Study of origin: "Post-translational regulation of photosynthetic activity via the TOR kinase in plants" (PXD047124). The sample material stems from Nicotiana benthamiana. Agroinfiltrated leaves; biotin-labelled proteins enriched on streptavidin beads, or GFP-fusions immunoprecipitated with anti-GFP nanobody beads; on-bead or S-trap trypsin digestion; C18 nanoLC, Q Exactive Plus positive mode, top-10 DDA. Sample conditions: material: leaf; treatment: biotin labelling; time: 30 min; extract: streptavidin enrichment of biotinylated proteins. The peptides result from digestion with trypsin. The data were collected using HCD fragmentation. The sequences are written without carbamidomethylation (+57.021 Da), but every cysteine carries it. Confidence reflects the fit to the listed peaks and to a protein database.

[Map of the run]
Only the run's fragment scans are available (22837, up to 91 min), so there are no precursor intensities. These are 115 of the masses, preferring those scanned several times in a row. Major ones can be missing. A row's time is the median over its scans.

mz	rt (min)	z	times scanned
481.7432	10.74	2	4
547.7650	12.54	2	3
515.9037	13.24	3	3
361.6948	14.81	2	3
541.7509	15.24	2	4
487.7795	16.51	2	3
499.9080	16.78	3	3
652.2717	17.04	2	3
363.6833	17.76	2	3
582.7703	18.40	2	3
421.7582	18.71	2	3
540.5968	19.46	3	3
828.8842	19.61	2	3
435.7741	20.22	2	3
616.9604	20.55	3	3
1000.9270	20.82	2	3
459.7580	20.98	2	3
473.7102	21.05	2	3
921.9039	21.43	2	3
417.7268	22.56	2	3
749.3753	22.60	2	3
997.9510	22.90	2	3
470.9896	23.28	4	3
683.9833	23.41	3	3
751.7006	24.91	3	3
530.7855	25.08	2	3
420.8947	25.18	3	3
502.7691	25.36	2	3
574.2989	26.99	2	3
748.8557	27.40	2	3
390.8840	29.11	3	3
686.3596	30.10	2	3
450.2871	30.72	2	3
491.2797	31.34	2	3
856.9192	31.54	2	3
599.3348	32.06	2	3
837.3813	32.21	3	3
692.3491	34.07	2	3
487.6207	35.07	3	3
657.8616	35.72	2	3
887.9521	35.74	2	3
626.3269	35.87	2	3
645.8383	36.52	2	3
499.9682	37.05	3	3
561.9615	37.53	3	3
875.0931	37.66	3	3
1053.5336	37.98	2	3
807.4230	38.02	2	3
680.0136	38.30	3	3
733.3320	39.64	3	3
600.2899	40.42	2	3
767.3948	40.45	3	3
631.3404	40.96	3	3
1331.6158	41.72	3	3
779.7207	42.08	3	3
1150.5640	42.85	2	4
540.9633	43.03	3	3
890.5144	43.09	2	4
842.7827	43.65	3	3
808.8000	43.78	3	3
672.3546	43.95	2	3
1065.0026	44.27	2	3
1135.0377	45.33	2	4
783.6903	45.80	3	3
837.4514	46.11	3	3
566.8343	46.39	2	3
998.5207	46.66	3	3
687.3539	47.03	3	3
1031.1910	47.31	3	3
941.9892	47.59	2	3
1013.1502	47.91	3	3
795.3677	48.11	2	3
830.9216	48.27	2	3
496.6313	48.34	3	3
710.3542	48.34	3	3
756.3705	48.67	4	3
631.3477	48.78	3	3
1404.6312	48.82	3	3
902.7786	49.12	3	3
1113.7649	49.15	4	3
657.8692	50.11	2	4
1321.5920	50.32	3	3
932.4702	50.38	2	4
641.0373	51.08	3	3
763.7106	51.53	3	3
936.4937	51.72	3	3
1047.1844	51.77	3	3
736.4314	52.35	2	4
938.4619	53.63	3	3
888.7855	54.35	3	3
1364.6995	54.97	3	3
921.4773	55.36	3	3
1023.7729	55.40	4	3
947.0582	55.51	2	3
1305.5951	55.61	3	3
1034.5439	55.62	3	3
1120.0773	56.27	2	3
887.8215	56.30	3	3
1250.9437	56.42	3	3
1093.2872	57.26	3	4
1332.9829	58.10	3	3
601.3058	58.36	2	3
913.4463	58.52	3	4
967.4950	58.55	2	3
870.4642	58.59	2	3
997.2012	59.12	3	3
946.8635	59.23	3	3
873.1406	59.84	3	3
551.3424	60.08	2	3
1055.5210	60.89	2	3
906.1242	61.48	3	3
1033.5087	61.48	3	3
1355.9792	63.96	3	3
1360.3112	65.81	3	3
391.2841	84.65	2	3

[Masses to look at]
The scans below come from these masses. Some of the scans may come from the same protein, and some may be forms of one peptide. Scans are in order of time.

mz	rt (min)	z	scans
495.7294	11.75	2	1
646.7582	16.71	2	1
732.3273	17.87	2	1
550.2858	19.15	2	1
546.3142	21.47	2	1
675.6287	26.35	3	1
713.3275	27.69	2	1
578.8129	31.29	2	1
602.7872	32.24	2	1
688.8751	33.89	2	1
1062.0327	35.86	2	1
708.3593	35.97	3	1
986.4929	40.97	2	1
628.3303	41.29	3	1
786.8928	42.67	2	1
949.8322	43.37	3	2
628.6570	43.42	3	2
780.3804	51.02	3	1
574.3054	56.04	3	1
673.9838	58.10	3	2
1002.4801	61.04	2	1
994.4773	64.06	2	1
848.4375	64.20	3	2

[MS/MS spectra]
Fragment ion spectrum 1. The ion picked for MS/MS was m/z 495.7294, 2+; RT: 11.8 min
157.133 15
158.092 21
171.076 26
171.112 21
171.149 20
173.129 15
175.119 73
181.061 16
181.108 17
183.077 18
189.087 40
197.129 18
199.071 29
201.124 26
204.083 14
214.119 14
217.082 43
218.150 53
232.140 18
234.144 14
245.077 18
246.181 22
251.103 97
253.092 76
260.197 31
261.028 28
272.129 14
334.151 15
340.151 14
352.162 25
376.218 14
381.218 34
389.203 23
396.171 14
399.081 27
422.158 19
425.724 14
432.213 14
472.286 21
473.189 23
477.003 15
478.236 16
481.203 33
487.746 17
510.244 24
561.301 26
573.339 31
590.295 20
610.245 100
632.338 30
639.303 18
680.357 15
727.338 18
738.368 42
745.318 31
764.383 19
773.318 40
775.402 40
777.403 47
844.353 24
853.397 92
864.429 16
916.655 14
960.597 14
Proposed peptide: HDVEEYAK [almost certain, 99%]
Protein: a variant or close relative of Serine hydroxymethyltransferase (LOC104246713, A0A1U7YG19, Nicotiana sylvestris)
Identified fragments: {"y2+": 218.150, "y3+": 381.218, "y5+": 639.303, "y6+": 738.368, "y7+": 853.397, "b2+": 253.092, "b3+": 352.162, "b4+": 481.203, "b5+": 610.245, "b6+": 773.318, "b7+": 844.353, "y2-NH3+": 201.124, "b3-H2O+": 334.151, "a6+": 745.318, "internal-EEY": 422.158, "internal-DVEE": 473.189}

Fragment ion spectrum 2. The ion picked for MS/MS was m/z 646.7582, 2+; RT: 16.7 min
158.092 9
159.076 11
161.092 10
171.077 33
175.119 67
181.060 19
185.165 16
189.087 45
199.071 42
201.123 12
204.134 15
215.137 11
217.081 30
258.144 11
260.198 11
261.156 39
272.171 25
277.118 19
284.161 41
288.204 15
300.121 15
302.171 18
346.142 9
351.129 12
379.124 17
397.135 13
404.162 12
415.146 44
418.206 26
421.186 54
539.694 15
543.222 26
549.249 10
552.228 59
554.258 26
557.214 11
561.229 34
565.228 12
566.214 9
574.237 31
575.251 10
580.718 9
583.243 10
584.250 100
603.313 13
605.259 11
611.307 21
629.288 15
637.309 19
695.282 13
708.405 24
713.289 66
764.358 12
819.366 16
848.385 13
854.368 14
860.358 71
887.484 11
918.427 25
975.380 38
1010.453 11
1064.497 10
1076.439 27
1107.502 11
Proposed peptide: ESTDFEYCNK [almost certain, 99%]
Protein: Phosphatidylglycerol/phosphatidylinositol transfer protein DDB_G0282179 isoform X1 (LOC104210839, A0A1U7UPR6, Nicotiana sylvestris)
Identified fragments: {"y2+": 261.156, "y3+": 421.186, "y4+": 584.250, "y5+": 713.289, "y6+": 860.358, "y7+": 975.380, "y8+": 1076.439, "b2+": 217.081, "y3-NH3+": 404.162, "y5-H2O+": 695.282, "b2-H2O+": 199.071, "b3-H2O+": 300.121, "b4-H2O+": 415.146, "a2+": 189.087}

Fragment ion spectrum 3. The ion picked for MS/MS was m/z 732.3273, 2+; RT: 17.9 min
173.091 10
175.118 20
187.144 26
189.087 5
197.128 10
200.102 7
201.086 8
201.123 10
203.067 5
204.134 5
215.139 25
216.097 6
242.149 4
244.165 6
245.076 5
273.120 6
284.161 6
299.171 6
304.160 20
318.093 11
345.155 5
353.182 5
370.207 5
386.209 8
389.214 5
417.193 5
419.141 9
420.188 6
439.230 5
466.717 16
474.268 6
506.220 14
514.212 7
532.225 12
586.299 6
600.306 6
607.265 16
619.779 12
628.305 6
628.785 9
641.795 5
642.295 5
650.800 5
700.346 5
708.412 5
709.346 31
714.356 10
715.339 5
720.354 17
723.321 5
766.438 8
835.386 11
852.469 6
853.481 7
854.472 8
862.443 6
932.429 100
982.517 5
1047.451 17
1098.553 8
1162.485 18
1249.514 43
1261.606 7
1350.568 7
Proposed peptide: ITSDDPDLTSDER [about even, 50%]; or LTSDDPDLTSDER [about even, 50%]
I/L variants: identical fragment masses.
Protein: Dual specificity protein phosphatase 4 (LOC104243439, A0A1U7Y1B2, Nicotiana sylvestris)
Identified fragments for the first candidate: {"y1+": 175.118, "y2+": 304.160, "y4+": 506.220, "y5+": 607.265, "y6+": 720.354, "y7+": 835.386, "y8+": 932.429, "y8++": 466.717, "y9+": 1047.451, "y10+": 1162.485, "y11+": 1249.514, "y12+": 1350.568, "b2+": 215.139, "b4+": 417.193, "b5+": 532.225, "b2-H2O+": 197.128, "b3-H2O+": 284.161, "b5-H2O+": 514.212, "a2+": 187.144, "precursor-H2O++": 723.321, "internal-TS": 189.087, "internal-SD": 203.067, "internal-DE": 245.076, "internal-SDD": 318.093, "internal-TSDD": 419.141}

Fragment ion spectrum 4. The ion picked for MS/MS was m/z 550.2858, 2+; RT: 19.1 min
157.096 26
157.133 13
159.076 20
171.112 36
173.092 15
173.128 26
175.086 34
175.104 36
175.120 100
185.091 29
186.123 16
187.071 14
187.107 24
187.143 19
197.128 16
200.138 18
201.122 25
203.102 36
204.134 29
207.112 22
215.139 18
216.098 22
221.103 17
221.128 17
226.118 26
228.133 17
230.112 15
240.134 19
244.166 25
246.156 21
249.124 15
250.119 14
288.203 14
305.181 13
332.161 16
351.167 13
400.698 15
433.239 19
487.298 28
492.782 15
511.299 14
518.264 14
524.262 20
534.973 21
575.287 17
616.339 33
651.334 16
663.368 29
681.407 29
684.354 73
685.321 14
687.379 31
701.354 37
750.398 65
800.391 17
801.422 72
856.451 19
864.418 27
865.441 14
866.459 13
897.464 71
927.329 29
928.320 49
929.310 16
Proposed peptide: TTFSISASTGK [almost certain, 99%]
Protein: Phosphatidylglycerol/phosphatidylinositol transfer protein DDB_G0282179 isoform X1 (LOC104210839, A0A1U7UPR6, Nicotiana sylvestris)
Identified fragments: {"y2+": 204.134, "y3+": 305.181, "y7+": 663.368, "y8+": 750.398, "y9+": 897.464, "b2+": 203.102, "y2-H2O+": 186.123, "y2-NH3+": 187.107, "b2-H2O+": 185.091, "b3-H2O+": 332.161}

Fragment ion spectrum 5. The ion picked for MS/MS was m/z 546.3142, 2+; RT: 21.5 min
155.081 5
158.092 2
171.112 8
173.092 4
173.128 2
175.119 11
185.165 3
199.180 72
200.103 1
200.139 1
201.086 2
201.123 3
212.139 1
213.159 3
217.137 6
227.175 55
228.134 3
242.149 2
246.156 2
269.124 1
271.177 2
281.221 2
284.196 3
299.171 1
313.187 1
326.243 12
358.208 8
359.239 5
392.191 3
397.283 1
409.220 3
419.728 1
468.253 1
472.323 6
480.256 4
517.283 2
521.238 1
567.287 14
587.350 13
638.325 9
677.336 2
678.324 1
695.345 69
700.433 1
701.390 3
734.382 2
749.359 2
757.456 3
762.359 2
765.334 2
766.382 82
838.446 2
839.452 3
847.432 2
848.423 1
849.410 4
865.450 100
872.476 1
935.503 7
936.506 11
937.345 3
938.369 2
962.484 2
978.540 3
Proposed peptide: LIVAGASAYAR [almost certain, 99%]
Protein: Serine hydroxymethyltransferase (LOC104246713, A0A1U7YG19, Nicotiana sylvestris)
Identified fragments: {"y1+": 175.119, "y2+": 246.156, "y3+": 409.220, "y4+": 480.256, "y5+": 567.287, "y6+": 638.325, "y7+": 695.345, "y8+": 766.382, "y9+": 865.450, "y10+": 978.540, "b2+": 227.175, "b3+": 326.243, "b4+": 397.283, "y1-NH3+": 158.092, "y3-NH3+": 392.191, "y7-H2O+": 677.336, "y7-NH3+": 678.324, "y8-NH3+": 749.359, "y9-NH3+": 848.423, "a2+": 199.180, "internal-VA": 171.112, "internal-IV-CO": 185.165, "internal-AGA": 200.103, "internal-IV": 213.159, "internal-VAG": 228.134, "internal-IVA": 284.196, "internal-VAGA": 299.171}

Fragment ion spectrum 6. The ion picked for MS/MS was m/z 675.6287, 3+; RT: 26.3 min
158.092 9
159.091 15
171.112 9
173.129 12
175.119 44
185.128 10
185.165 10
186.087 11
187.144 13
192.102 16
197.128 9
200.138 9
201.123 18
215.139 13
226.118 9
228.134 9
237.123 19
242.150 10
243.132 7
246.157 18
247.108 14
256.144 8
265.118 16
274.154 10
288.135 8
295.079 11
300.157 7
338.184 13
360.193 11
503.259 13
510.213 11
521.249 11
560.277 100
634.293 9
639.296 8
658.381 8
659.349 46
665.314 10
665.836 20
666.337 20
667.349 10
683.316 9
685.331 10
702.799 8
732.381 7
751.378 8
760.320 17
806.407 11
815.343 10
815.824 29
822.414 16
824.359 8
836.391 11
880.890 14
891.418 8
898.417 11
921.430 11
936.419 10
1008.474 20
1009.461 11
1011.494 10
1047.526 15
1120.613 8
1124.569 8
Proposed peptide: YTIQDGDSHSDWVSCVR [almost certain, 99%]
Protein: a variant or close relative of Guanine nucleotide-binding protein subunit beta-like protein (LOC104225937, A0A1U7WN71, Nicotiana sylvestris)
Identified fragments: {"y1+": 175.119, "y4+": 521.249, "y6+": 806.407, "y7+": 921.430, "y8+": 1008.474, "y12++": 702.799, "y13++": 760.320, "y14++": 824.359, "y15++": 880.890, "b2+": 265.118, "y1-NH3+": 158.092, "y14-H2O++": 815.343, "y14-NH3++": 815.824, "b2-H2O+": 247.108, "b3-H2O+": 360.193, "a2+": 237.123, "imm W": 159.091}

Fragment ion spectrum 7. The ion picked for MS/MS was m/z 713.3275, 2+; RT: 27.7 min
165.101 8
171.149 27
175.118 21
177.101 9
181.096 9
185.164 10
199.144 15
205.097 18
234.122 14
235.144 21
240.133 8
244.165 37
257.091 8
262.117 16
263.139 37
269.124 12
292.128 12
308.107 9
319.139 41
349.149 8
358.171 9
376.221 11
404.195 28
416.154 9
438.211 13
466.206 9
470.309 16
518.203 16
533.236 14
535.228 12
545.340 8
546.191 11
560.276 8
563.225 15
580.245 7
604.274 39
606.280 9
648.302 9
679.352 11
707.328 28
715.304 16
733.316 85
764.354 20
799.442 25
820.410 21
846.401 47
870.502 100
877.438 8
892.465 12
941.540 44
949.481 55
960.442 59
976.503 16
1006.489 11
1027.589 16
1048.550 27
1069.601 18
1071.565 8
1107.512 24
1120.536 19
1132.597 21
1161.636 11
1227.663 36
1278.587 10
Proposed peptide: FGNFNIEAECPK [almost certain, 99%]
Protein: Glutathione S-transferase (GSTU4, F8UV60, Nicotiana benthamiana)
Identified fragments: {"y2+": 244.165, "y3+": 404.195, "y4+": 533.236, "y5+": 604.274, "y6+": 733.316, "y7+": 846.401, "y8+": 960.442, "y9+": 1107.512, "b2+": 205.097, "b3+": 319.139, "b4+": 466.206, "b5+": 580.245, "y6-H2O+": 715.304, "b5-NH3+": 563.225, "a2+": 177.101, "a4+": 438.211}
Probably mixed in: VVGTQAPVELGSLR/2 at m/z 713.41, with y1+ 175.118, b2+ 199.144, y5+ 545.340, y8+ 870.502, y9+ 941.540, y10+ 1069.601, y12+ 1227.663

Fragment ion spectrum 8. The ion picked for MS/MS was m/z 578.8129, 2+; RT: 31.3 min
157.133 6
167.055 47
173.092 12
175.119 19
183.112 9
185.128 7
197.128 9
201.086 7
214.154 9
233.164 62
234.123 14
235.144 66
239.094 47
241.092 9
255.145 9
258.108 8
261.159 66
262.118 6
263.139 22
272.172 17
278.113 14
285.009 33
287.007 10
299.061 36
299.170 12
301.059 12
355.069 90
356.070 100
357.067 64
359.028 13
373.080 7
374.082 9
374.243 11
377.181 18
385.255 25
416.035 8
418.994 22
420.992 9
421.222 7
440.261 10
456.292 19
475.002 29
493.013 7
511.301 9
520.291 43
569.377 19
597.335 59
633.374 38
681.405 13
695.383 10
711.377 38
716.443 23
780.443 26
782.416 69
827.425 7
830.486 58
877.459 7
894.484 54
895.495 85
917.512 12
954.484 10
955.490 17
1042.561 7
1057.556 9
Proposed peptide: VYNFIVM[+15.9949]VR [almost certain, 99%]
Protein: Glutathione S-transferase (GSTU4, F8UV60, Nicotiana benthamiana)
Identified fragments: {"y1+": 175.119, "y3+": 421.222, "y4+": 520.291, "y5+": 633.374, "y6+": 780.443, "y7+": 894.484, "y8+": 1057.556, "b2+": 263.139, "b3+": 377.181, "y4-CH4SO+": 456.292, "y5-CH4SO+": 569.377, "y6-CH4SO+": 716.443, "y7-CH4SO+": 830.486, "y7-NH3+": 877.459, "a2+": 235.144}
Probably mixed in: LFLANPDLPR/2 at m/z 578.33, with b2+ 261.159, y2+ 272.172, b3+ 374.243, y3+ 385.255, y5+ 597.335, y6+ 711.377, y7+ 782.416, y8+ 895.495, y9+ 1042.561

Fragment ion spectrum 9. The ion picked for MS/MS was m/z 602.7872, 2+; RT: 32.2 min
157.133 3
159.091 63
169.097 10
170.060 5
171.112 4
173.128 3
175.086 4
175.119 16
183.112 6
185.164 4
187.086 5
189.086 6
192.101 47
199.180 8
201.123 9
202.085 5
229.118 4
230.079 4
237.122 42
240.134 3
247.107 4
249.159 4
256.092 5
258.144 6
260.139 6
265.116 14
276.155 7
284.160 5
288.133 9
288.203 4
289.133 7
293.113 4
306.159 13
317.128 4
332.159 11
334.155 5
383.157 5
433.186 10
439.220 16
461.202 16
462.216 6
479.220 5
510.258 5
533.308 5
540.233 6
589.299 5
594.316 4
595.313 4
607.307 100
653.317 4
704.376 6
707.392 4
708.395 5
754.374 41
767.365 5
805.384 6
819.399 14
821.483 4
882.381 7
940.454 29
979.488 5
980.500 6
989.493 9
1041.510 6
Proposed peptide: YTWFPAYEK [almost certain, 99%]
Protein: Glutathione S-transferase (GSTU4, F8UV60, Nicotiana benthamiana)
Identified fragments: {"y2+": 276.155, "y3+": 439.220, "y4+": 510.258, "y5+": 607.307, "y6+": 754.374, "y7+": 940.454, "y8+": 1041.510, "b2+": 265.116, "y2-H2O+": 258.144, "y5-H2O+": 589.299, "y7-NH3++": 462.216, "b2-H2O+": 247.107, "b3-H2O+": 433.186, "a2+": 237.122, "internal-PA": 169.097, "internal-TW-CO": 260.139, "internal-TW": 288.133, "internal-YE": 293.113, "internal-WF-CO": 306.159, "internal-PAY": 332.159, "internal-WF": 334.155, "internal-PAYE": 461.202, "imm W": 159.091}

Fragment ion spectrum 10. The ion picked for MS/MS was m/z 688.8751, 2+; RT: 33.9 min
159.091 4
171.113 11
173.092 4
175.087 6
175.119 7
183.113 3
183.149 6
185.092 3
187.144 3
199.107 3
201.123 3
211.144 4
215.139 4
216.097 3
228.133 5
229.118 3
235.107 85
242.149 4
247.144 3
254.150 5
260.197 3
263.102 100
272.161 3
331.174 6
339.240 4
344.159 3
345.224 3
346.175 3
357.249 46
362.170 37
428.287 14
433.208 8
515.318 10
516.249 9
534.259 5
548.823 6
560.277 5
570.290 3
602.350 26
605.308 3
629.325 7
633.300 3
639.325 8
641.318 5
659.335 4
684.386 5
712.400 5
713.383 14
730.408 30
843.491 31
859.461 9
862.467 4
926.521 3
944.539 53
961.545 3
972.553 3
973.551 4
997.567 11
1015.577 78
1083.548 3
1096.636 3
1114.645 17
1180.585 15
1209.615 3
Proposed peptide: DFVATLQSSAPIK [almost certain, 99%]
Protein: a variant or close relative of Serine hydroxymethyltransferase (LOC104246713, A0A1U7YG19, Nicotiana sylvestris)
Identified fragments: {"y2+": 260.197, "y3+": 357.249, "y4+": 428.287, "y5+": 515.318, "y6+": 602.350, "y7+": 730.408, "y8+": 843.491, "y9+": 944.539, "y10+": 1015.577, "y11+": 1114.645, "b2+": 263.102, "b3+": 362.170, "b4+": 433.208, "b5+": 534.259, "y3-H2O+": 339.240, "y7-H2O+": 712.400, "y7-NH3+": 713.383, "y9-H2O+": 926.521, "y10-H2O+": 997.567, "y11-H2O+": 1096.636, "y11-H2O++": 548.823, "b3-H2O+": 344.159, "b5-H2O+": 516.249, "b6-H2O+": 629.325, "a2+": 235.107, "internal-VA": 171.113, "internal-AT": 173.092, "internal-PI-CO": 183.149, "internal-TL-CO": 187.144, "internal-PI": 211.144, "internal-TL": 215.139, "internal-QS": 216.097, "internal-LQ": 242.149, "internal-FV": 247.144, "internal-VAT-H2O": 254.150, "internal-VAT": 272.161}

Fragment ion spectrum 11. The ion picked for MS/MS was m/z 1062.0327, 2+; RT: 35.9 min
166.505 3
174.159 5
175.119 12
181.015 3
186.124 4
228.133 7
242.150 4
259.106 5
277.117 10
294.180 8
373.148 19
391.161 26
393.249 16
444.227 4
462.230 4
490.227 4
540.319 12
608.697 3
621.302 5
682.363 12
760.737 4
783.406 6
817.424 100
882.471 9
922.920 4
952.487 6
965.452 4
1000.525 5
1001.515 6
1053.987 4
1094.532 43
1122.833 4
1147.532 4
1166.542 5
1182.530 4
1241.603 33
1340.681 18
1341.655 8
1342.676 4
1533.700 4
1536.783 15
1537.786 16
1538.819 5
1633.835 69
Proposed peptide: EFNVPPVVFPSGGNPGPQQR [highly likely, 90%]
Protein: Protein YIP (LOC104238486, A0A1U7XGE6, Nicotiana sylvestris)
Identified fragments: {"y1+": 175.119, "y6+": 682.363, "y11+": 1094.532, "y12+": 1241.603, "y12++": 621.302, "y13+": 1340.681, "y15+": 1536.783, "y16+": 1633.835, "y16++": 817.424, "b2+": 277.117, "b3+": 391.161, "b4+": 490.227, "b7+": 783.406, "b8+": 882.471, "b2-H2O+": 259.106, "b3-H2O+": 373.148, "a4+": 462.230, "internal-VPP": 294.180, "internal-VPPV": 393.249, "internal-PPVVF": 540.319, "y15+ isotope": 1537.786}

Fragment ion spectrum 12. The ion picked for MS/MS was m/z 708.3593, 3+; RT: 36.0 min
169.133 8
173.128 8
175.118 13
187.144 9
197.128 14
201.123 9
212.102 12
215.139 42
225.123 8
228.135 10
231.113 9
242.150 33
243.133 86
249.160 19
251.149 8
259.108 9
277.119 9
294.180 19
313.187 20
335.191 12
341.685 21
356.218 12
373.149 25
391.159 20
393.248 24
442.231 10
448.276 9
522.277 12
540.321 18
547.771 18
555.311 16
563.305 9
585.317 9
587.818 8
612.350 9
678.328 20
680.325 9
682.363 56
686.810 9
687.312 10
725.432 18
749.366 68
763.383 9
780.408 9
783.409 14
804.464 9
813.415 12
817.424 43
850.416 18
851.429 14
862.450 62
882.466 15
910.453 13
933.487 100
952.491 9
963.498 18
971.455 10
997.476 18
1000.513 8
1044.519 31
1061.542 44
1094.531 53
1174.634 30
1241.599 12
Same neutral mass as scan 11, at another charge and at about the same time. Shared peaks include scan 11's b3+, b7+, b8+, y1+, y6+, y11+, y12+ and y16++.
Proposed peptide: EFNVPPVVFPSGGNPGPQQR [almost certain, 99%]
Protein: Protein YIP (LOC104238486, A0A1U7XGE6, Nicotiana sylvestris)
Identified fragments: {"y1+": 175.118, "y5+": 585.317, "y6+": 682.363, "y6++": 341.685, "y9+": 910.453, "y10+": 997.476, "y11+": 1094.531, "y11++": 547.771, "y12+": 1241.599, "y16++": 817.424, "b2+": 277.119, "b3+": 391.159, "b7+": 783.409, "b8+": 882.466, "b2-H2O+": 259.108, "b3-H2O+": 373.149, "internal-VPP": 294.180, "internal-VPPV": 393.248, "internal-PPVVF": 540.321}
Probably mixed in: LEIQAIADDITSK/2 at m/z 708.88, with b2+ 243.133, y3+ 335.191, b3+ 356.218, y4+ 448.276, b5+ 555.311, y5+ 563.305, y6+ 678.328, y7+ 749.366, y8+ 862.450, y9+ 933.487, y10+ 1061.542, y11+ 1174.634

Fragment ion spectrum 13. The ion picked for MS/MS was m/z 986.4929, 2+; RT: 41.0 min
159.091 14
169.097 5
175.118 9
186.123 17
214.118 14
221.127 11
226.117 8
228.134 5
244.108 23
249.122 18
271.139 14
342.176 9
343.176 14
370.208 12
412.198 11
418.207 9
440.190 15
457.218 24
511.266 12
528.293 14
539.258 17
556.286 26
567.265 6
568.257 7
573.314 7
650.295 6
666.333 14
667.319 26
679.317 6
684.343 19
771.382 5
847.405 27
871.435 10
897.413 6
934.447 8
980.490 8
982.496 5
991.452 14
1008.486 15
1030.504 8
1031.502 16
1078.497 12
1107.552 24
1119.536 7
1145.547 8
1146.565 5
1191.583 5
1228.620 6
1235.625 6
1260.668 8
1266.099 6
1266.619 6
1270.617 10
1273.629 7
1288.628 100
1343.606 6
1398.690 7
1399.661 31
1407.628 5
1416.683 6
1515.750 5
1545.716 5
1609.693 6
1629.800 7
Proposed peptide: WGVNVQPLSGSPANFHVY [almost certain, 99%]
Protein: Serine hydroxymethyltransferase (LOC104246713, A0A1U7YG19, Nicotiana sylvestris)
Identified fragments: {"y3+": 418.207, "y5+": 679.317, "y7+": 847.405, "y8+": 934.447, "y9+": 991.452, "y10+": 1078.497, "y11+": 1191.583, "y12+": 1288.628, "y13+": 1416.683, "y14+": 1515.750, "y15+": 1629.800, "b2+": 244.108, "b3+": 343.176, "b4+": 457.218, "b5+": 556.286, "b6+": 684.343, "y12-H2O+": 1270.617, "y13-H2O+": 1398.690, "y13-NH3+": 1399.661, "b4-NH3+": 440.190, "b5-NH3+": 539.258, "b6-H2O+": 666.333, "b6-NH3+": 667.319, "b11-H2O+": 1107.552, "a5+": 528.293, "internal-PA": 169.097, "internal-VN-CO": 186.123, "internal-VN": 214.118, "internal-QP": 226.117, "internal-VQ": 228.134, "internal-GVN": 271.139, "internal-NVQ": 342.176, "internal-GVNV": 370.208, "internal-PANFH": 567.265, "imm W": 159.091}

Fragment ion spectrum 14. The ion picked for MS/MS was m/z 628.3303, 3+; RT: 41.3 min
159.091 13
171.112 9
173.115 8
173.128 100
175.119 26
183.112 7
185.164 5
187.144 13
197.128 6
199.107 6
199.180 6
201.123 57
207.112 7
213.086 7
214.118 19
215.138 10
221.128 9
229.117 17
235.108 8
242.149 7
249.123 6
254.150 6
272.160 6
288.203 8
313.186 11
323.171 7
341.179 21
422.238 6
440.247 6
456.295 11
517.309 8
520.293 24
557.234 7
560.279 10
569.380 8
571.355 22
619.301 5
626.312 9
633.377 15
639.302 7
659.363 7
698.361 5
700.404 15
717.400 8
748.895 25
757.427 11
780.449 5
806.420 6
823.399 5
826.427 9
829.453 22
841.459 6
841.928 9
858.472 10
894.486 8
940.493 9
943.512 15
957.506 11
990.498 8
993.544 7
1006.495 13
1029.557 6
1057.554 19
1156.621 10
Relative to scan 8, the neutral mass is about 726.36 Da heavier. The peaks in common include that scan's y1+, y4+, y5+, y6+, y7+ and y8+.
Proposed peptide: SLADPDKVYNFIVM[+15.9949]VR [almost certain, 99%]
Protein: Glutathione S-transferase (GSTU4, F8UV60, Nicotiana benthamiana)
Identified fragments: {"y1+": 175.119, "y4+": 520.293, "y5+": 633.377, "y6+": 780.449, "y7+": 894.486, "y8+": 1057.554, "y9+": 1156.621, "y12++": 748.895, "y13++": 806.420, "y14++": 841.928, "b2+": 201.123, "b3+": 272.160, "b8+": 826.427, "y4-CH4SO+": 456.295, "y5-CH4SO+": 569.380, "y8-CH4SO+": 993.544, "b2-H2O+": 183.112, "b3-H2O+": 254.150, "a2+": 173.128, "internal-DP": 213.086, "internal-PDK": 341.179, "internal-PDKV": 440.247}

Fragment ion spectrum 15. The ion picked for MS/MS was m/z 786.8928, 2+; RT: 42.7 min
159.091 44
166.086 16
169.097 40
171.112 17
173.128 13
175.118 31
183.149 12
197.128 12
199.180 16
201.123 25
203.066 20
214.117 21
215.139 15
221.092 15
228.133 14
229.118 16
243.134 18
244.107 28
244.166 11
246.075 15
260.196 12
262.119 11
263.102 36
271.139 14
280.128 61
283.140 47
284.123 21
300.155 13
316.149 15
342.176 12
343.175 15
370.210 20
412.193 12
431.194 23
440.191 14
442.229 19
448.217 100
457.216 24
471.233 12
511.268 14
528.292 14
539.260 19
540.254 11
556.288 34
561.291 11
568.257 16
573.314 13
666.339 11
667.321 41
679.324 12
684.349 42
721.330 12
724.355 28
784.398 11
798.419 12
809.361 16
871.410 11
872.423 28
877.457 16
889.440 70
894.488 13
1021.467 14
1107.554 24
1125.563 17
Against scan 13, the neutral mass is about 399.20 Da lighter. Shared peaks include scan 13's b2+, b3+, b4+, b5+ and b6+. Shifted by that mass: scan 13's y12+ to 889.440 (y9+ here).
Proposed peptide: WGVNVQPLSGSPANF [almost certain, 99%]
Protein: Serine hydroxymethyltransferase (LOC104246713, A0A1U7YG19, Nicotiana sylvestris)
Identified fragments: {"y1+": 166.086, "y2+": 280.128, "y4+": 448.217, "y9+": 889.440, "b2+": 244.107, "b3+": 343.175, "b4+": 457.216, "b5+": 556.288, "b6+": 684.349, "b8+": 894.488, "b11+": 1125.563, "y2-H2O+": 262.119, "y2-NH3+": 263.102, "y4-NH3+": 431.194, "y9-NH3+": 872.423, "b4-NH3+": 440.191, "b5-NH3+": 539.260, "b6-H2O+": 666.339, "b6-NH3+": 667.321, "b8-NH3+": 877.457, "b11-H2O+": 1107.554, "a5+": 528.292, "internal-PA": 169.097, "internal-LS-CO": 173.128, "internal-LS": 201.123, "internal-VN": 214.117, "internal-VQ": 228.133, "internal-GVN": 271.139, "internal-PAN": 283.140, "internal-NVQ": 342.176, "internal-GVNV": 370.210, "internal-PLSGS": 442.229, "imm W": 159.091}

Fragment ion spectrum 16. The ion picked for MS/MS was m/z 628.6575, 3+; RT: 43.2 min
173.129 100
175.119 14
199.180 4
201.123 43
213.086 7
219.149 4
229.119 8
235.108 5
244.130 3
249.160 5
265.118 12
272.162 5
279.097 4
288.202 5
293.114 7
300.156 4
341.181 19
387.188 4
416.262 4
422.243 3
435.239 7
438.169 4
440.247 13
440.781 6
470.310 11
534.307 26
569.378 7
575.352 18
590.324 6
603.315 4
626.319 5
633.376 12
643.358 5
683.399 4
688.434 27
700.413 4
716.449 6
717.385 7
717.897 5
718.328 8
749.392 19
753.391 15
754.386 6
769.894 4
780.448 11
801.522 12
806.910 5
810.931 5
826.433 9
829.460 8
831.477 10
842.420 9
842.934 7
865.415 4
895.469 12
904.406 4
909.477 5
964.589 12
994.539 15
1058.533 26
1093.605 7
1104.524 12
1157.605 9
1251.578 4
Relative to scan 14, the neutral mass is about 0.98 Da heavier. The peaks in common include that scan's b2+, b3+, b8+, y1+, y5+ and y6+. Moved by the same mass, divided by the ion's charge: scan 14's y7+ to 895.469, y8+ to 1058.533, y9+ to 1157.605, y12++ to 749.392, y13++ to 806.910.
Proposed peptide: SLADPDKVYN[+0.9840]FIVM[+15.9949]VR [almost certain, 98%]
Protein: Glutathione S-transferase (GSTU4, F8UV60, Nicotiana benthamiana)
Identified fragments: {"y1+": 175.119, "y5+": 633.376, "y6+": 780.448, "y7+": 895.469, "y8+": 1058.533, "y9+": 1157.605, "y10++": 643.358, "y12++": 749.392, "y13++": 806.910, "y14++": 842.420, "b2+": 201.123, "b3+": 272.162, "b4+": 387.188, "b8+": 826.433, "b10+": 1104.524, "b11+": 1251.578, "y5-CH4SO+": 569.378, "y6-CH4SO+": 716.449, "y7-CH4SO+": 831.477, "y8-CH4SO+": 994.539, "y9-CH4SO+": 1093.605, "a2+": 173.129, "internal-DP": 213.086, "internal-DK": 244.130, "internal-YN[+0.9840]": 279.097, "internal-LAD": 300.156, "internal-PDK": 341.181, "internal-PDKVY": 603.315}

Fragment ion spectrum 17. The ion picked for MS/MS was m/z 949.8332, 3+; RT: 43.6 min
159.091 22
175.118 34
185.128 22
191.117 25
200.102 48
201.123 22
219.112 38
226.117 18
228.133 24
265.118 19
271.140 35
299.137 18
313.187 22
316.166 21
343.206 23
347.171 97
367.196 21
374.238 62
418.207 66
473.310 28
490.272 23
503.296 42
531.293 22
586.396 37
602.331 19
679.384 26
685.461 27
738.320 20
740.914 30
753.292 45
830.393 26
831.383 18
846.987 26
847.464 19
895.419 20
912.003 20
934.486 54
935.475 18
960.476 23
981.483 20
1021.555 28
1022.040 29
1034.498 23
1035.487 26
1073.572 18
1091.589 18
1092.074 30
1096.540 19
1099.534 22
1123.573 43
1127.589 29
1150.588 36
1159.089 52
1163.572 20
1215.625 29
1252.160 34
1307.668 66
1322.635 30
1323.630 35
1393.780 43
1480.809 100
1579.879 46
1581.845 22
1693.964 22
Proposed peptide: FAQALAGM[+15.9949]GYELVSGGTENHLVLVNLK [highly likely, 95%]
Protein: Serine hydroxymethyltransferase (LOC104246713, A0A1U7YG19, Nicotiana sylvestris)
Identified fragments: {"y3+": 374.238, "y4+": 473.310, "y5+": 586.396, "y6+": 685.461, "y13+": 1393.780, "y14+": 1480.809, "y14++": 740.914, "y15+": 1579.879, "y16++": 846.987, "y19++": 1021.555, "y21++": 1123.573, "y22++": 1159.089, "y23++": 1215.625, "b2+": 219.112, "b3+": 347.171, "b4+": 418.207, "b5+": 531.293, "b6+": 602.331, "y22-NH3++": 1150.588, "a2+": 191.117, "a5+": 503.296, "internal-AL": 185.128, "internal-AQ": 200.102, "internal-NL": 228.133, "internal-AQA": 271.140, "internal-QAL": 313.187}

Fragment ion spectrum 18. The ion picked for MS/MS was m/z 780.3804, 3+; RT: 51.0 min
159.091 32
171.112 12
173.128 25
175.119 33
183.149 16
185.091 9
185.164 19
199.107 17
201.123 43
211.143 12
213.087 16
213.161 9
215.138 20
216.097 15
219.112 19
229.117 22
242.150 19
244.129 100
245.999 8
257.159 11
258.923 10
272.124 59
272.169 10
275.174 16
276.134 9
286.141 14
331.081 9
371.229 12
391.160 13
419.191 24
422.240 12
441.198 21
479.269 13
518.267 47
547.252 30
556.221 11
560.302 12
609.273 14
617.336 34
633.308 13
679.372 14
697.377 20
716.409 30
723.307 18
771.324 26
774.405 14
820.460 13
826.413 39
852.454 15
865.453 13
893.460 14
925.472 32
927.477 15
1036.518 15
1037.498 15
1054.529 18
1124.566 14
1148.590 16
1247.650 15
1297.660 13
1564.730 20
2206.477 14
Proposed peptide: no confident match

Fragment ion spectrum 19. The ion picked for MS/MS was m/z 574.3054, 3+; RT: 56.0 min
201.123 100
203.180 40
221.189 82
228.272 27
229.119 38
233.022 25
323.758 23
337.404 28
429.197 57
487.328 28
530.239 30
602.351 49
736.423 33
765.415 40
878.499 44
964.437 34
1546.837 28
Proposed peptide: DLEAVESVLYDIAGVK [highly likely, 90%]
Protein: Hexokinase-2, chloroplastic (HXK2, Q6Q8A5, Nicotiana tabacum)
Identified fragments: {"y5+": 487.328, "y6+": 602.351, "y7+": 765.415, "y8+": 878.499, "b2+": 229.119, "b4+": 429.197, "a2+": 201.123}

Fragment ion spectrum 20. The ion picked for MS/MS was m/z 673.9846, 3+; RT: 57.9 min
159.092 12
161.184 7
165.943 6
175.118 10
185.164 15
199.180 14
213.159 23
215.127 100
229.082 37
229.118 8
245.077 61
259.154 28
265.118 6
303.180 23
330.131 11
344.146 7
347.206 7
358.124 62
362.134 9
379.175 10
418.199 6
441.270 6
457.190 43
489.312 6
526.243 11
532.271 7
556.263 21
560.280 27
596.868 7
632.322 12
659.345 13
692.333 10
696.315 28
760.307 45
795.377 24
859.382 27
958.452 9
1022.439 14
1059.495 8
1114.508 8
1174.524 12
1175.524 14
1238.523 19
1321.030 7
Proposed peptide: [+42.0106]-ADEVVLLDTYVSM[+15.9949]FGM[+15.9949]R [almost certain, 99%]
Protein: Glutathione S-transferase (GSTU4, F8UV60, Nicotiana benthamiana)
Identified fragments: {"y1+": 175.118, "y3+": 379.175, "y4+": 526.243, "y6+": 760.307, "y7+": 859.382, "y8+": 1022.439, "y10+": 1238.523, "b2+": 229.082, "b3+": 358.124, "b4+": 457.190, "b5+": 556.263, "y6-CH4SO+": 696.315, "y7-CH4SO+": 795.377, "y9-CH4SO+": 1059.495, "y10-CH4SO+": 1174.524, "a3+": 330.131, "internal-DEV": 344.146, "internal-EVVL": 441.270, "y10-CH4SO+ isotope": 1175.524}

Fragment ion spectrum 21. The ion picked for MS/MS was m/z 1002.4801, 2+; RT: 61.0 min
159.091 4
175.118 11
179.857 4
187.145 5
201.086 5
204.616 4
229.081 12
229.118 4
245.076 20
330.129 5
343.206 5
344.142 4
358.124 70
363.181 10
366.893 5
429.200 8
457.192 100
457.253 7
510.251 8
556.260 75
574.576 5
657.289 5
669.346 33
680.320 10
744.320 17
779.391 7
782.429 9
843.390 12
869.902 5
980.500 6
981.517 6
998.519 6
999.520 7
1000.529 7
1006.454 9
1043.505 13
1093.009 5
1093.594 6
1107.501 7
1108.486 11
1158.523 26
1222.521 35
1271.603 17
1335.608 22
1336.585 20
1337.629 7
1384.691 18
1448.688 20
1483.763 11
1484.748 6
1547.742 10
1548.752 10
Against scan 20, the neutral mass is about 15.99 Da lighter. Recurring here: that scan's b2+, b3+, b4+, b5+ and y1+. Shifted by that mass: that scan's y3+ to 363.181, y4+ to 510.251, y6+ to 744.320, y7+ to 843.390, y8+ to 1006.454.
Proposed peptide: [+42.0106]-ADEVVLLDTYVSM[+15.9949]FGMR [almost certain, 99%]
Protein: Glutathione S-transferase (GSTU4, F8UV60, Nicotiana benthamiana)
Identified fragments: {"y1+": 175.118, "y3+": 363.181, "y4+": 510.251, "y5+": 657.289, "y6+": 744.320, "y7+": 843.390, "y8+": 1006.454, "y9+": 1107.501, "y10+": 1222.521, "y11+": 1335.608, "y12+": 1448.688, "y13+": 1547.742, "b2+": 229.081, "b3+": 358.124, "b4+": 457.192, "b5+": 556.260, "b6+": 669.346, "b7+": 782.429, "b9+": 998.519, "y6-CH4SO+": 680.320, "y7-CH4SO+": 779.391, "y9-CH4SO+": 1043.505, "y10-CH4SO+": 1158.523, "y11-CH4SO+": 1271.603, "y12-CH4SO+": 1384.691, "y13-CH4SO+": 1483.763, "b9-H2O+": 980.500, "a2+": 201.086, "a3+": 330.129, "a4+": 429.200, "internal-EV": 229.118, "internal-DE": 245.076, "b9+ isotope": 999.520, "b9+ 2nd isotope": 1000.529, "y13+ isotope": 1548.752}

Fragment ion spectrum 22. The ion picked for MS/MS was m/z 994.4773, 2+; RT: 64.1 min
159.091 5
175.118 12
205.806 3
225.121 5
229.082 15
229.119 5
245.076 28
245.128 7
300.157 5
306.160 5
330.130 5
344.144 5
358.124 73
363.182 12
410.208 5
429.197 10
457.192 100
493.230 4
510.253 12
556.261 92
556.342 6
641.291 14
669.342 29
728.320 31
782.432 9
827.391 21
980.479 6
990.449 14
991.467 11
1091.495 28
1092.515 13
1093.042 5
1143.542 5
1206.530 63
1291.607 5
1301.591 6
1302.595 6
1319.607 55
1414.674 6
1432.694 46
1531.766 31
Against scan 21, the neutral mass is about 16.01 Da lighter. Shared peaks include scan 21's b3+, b4+, b5+, b6+, b7+, y1+, y3+ and y4+. Moved by the same mass: scan 21's y5+ to 641.291, y6+ to 728.320, y7+ to 827.391, y8+ to 990.449, y9+ to 1091.495.
Proposed peptide: [+42.0106]-ADEVVLLDTYVSMFGMR [almost certain, 99%]
Protein: Glutathione S-transferase (GSTU4, F8UV60, Nicotiana benthamiana)
Identified fragments: {"y1+": 175.118, "y2+": 306.160, "y3+": 363.182, "y4+": 510.253, "y5+": 641.291, "y6+": 728.320, "y7+": 827.391, "y8+": 990.449, "y9+": 1091.495, "y10+": 1206.530, "y11+": 1319.607, "y12+": 1432.694, "y13+": 1531.766, "b2+": 229.082, "b3+": 358.124, "b4+": 457.192, "b5+": 556.261, "b6+": 669.342, "b7+": 782.432, "y4-NH3+": 493.230, "y11-H2O+": 1301.591, "y11-NH3+": 1302.595, "y12-H2O+": 1414.674, "b9-H2O+": 980.479, "b10-H2O+": 1143.542, "a3+": 330.130, "a4+": 429.197, "internal-EV": 229.119, "internal-DE": 245.076, "internal-DEV": 344.144}

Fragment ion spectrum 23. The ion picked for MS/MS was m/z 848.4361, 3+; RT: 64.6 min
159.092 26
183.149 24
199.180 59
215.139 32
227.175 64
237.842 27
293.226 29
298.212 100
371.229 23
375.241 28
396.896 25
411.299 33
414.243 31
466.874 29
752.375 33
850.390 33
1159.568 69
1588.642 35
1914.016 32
Proposed peptide: unassigned

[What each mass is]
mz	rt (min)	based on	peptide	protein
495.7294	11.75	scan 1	HDVEEYAK	a variant or close relative of Serine hydroxymethyltransferase (A0A1U7YG19)
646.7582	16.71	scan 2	ESTDFEYCNK	Phosphatidylglycerol/phosphatidylinositol transfer protein DDB_G0282179 isoform X1 (A0A1U7UPR6)
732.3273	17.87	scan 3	ITSDDPDLTSDER (I or L uncertain)	Dual specificity protein phosphatase 4 (A0A1U7Y1B2)
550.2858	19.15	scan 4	TTFSISASTGK	Phosphatidylglycerol/phosphatidylinositol transfer protein DDB_G0282179 isoform X1 (A0A1U7UPR6)
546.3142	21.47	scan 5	LIVAGASAYAR	Serine hydroxymethyltransferase (A0A1U7YG19)
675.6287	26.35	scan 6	YTIQDGDSHSDWVSCVR	a variant or close relative of Guanine nucleotide-binding protein subunit beta-like protein (A0A1U7WN71)
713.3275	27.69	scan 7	FGNFNIEAECPK	GSTU4
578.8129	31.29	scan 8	VYNFIVM[+15.9949]VR	GSTU4
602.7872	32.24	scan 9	YTWFPAYEK	GSTU4
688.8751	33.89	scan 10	DFVATLQSSAPIK	a variant or close relative of Serine hydroxymethyltransferase (A0A1U7YG19)
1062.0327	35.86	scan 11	EFNVPPVVFPSGGNPGPQQR	Protein YIP (A0A1U7XGE6)
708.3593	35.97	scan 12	EFNVPPVVFPSGGNPGPQQR	Protein YIP (A0A1U7XGE6)
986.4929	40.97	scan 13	WGVNVQPLSGSPANFHVY	Serine hydroxymethyltransferase (A0A1U7YG19)
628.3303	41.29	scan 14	SLADPDKVYNFIVM[+15.9949]VR	GSTU4
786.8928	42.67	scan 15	WGVNVQPLSGSPANF	Serine hydroxymethyltransferase (A0A1U7YG19)
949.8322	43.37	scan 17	FAQALAGM[+15.9949]GYELVSGGTENHLVLVNLK	Serine hydroxymethyltransferase (A0A1U7YG19)
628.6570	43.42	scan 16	SLADPDKVYN[+0.9840]FIVM[+15.9949]VR	GSTU4
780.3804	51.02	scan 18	unknown	-
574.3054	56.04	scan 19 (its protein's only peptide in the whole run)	DLEAVESVLYDIAGVK	HXK2 (rests on one peptide)
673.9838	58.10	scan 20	[+42.0106]-ADEVVLLDTYVSM[+15.9949]FGM[+15.9949]R	GSTU4
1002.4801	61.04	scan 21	[+42.0106]-ADEVVLLDTYVSM[+15.9949]FGMR	GSTU4
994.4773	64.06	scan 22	[+42.0106]-ADEVVLLDTYVSMFGMR	GSTU4
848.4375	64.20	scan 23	unknown	-

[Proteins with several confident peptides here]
- Scans 1, 5, 10, 13, 15 and 17: 6 peptides of Serine hydroxymethyltransferase (LOC104246713, A0A1U7YG19, Nicotiana sylvestris) or of its close relatives.
- Scans 2 and 4: 2 peptides of Phosphatidylglycerol/phosphatidylinositol transfer protein DDB_G0282179 isoform X1 (LOC104210839, A0A1U7UPR6, Nicotiana sylvestris). These scans cover residues 26-35 and 59-69 of its 159 residues.
- Scans 7, 8, 9, 14, 16, 20, 21 and 22: 5 peptides of Glutathione S-transferase (GSTU4, F8UV60, Nicotiana benthamiana). These scans cover residues 2-18, 161-181 and 198-213 of its 221 residues.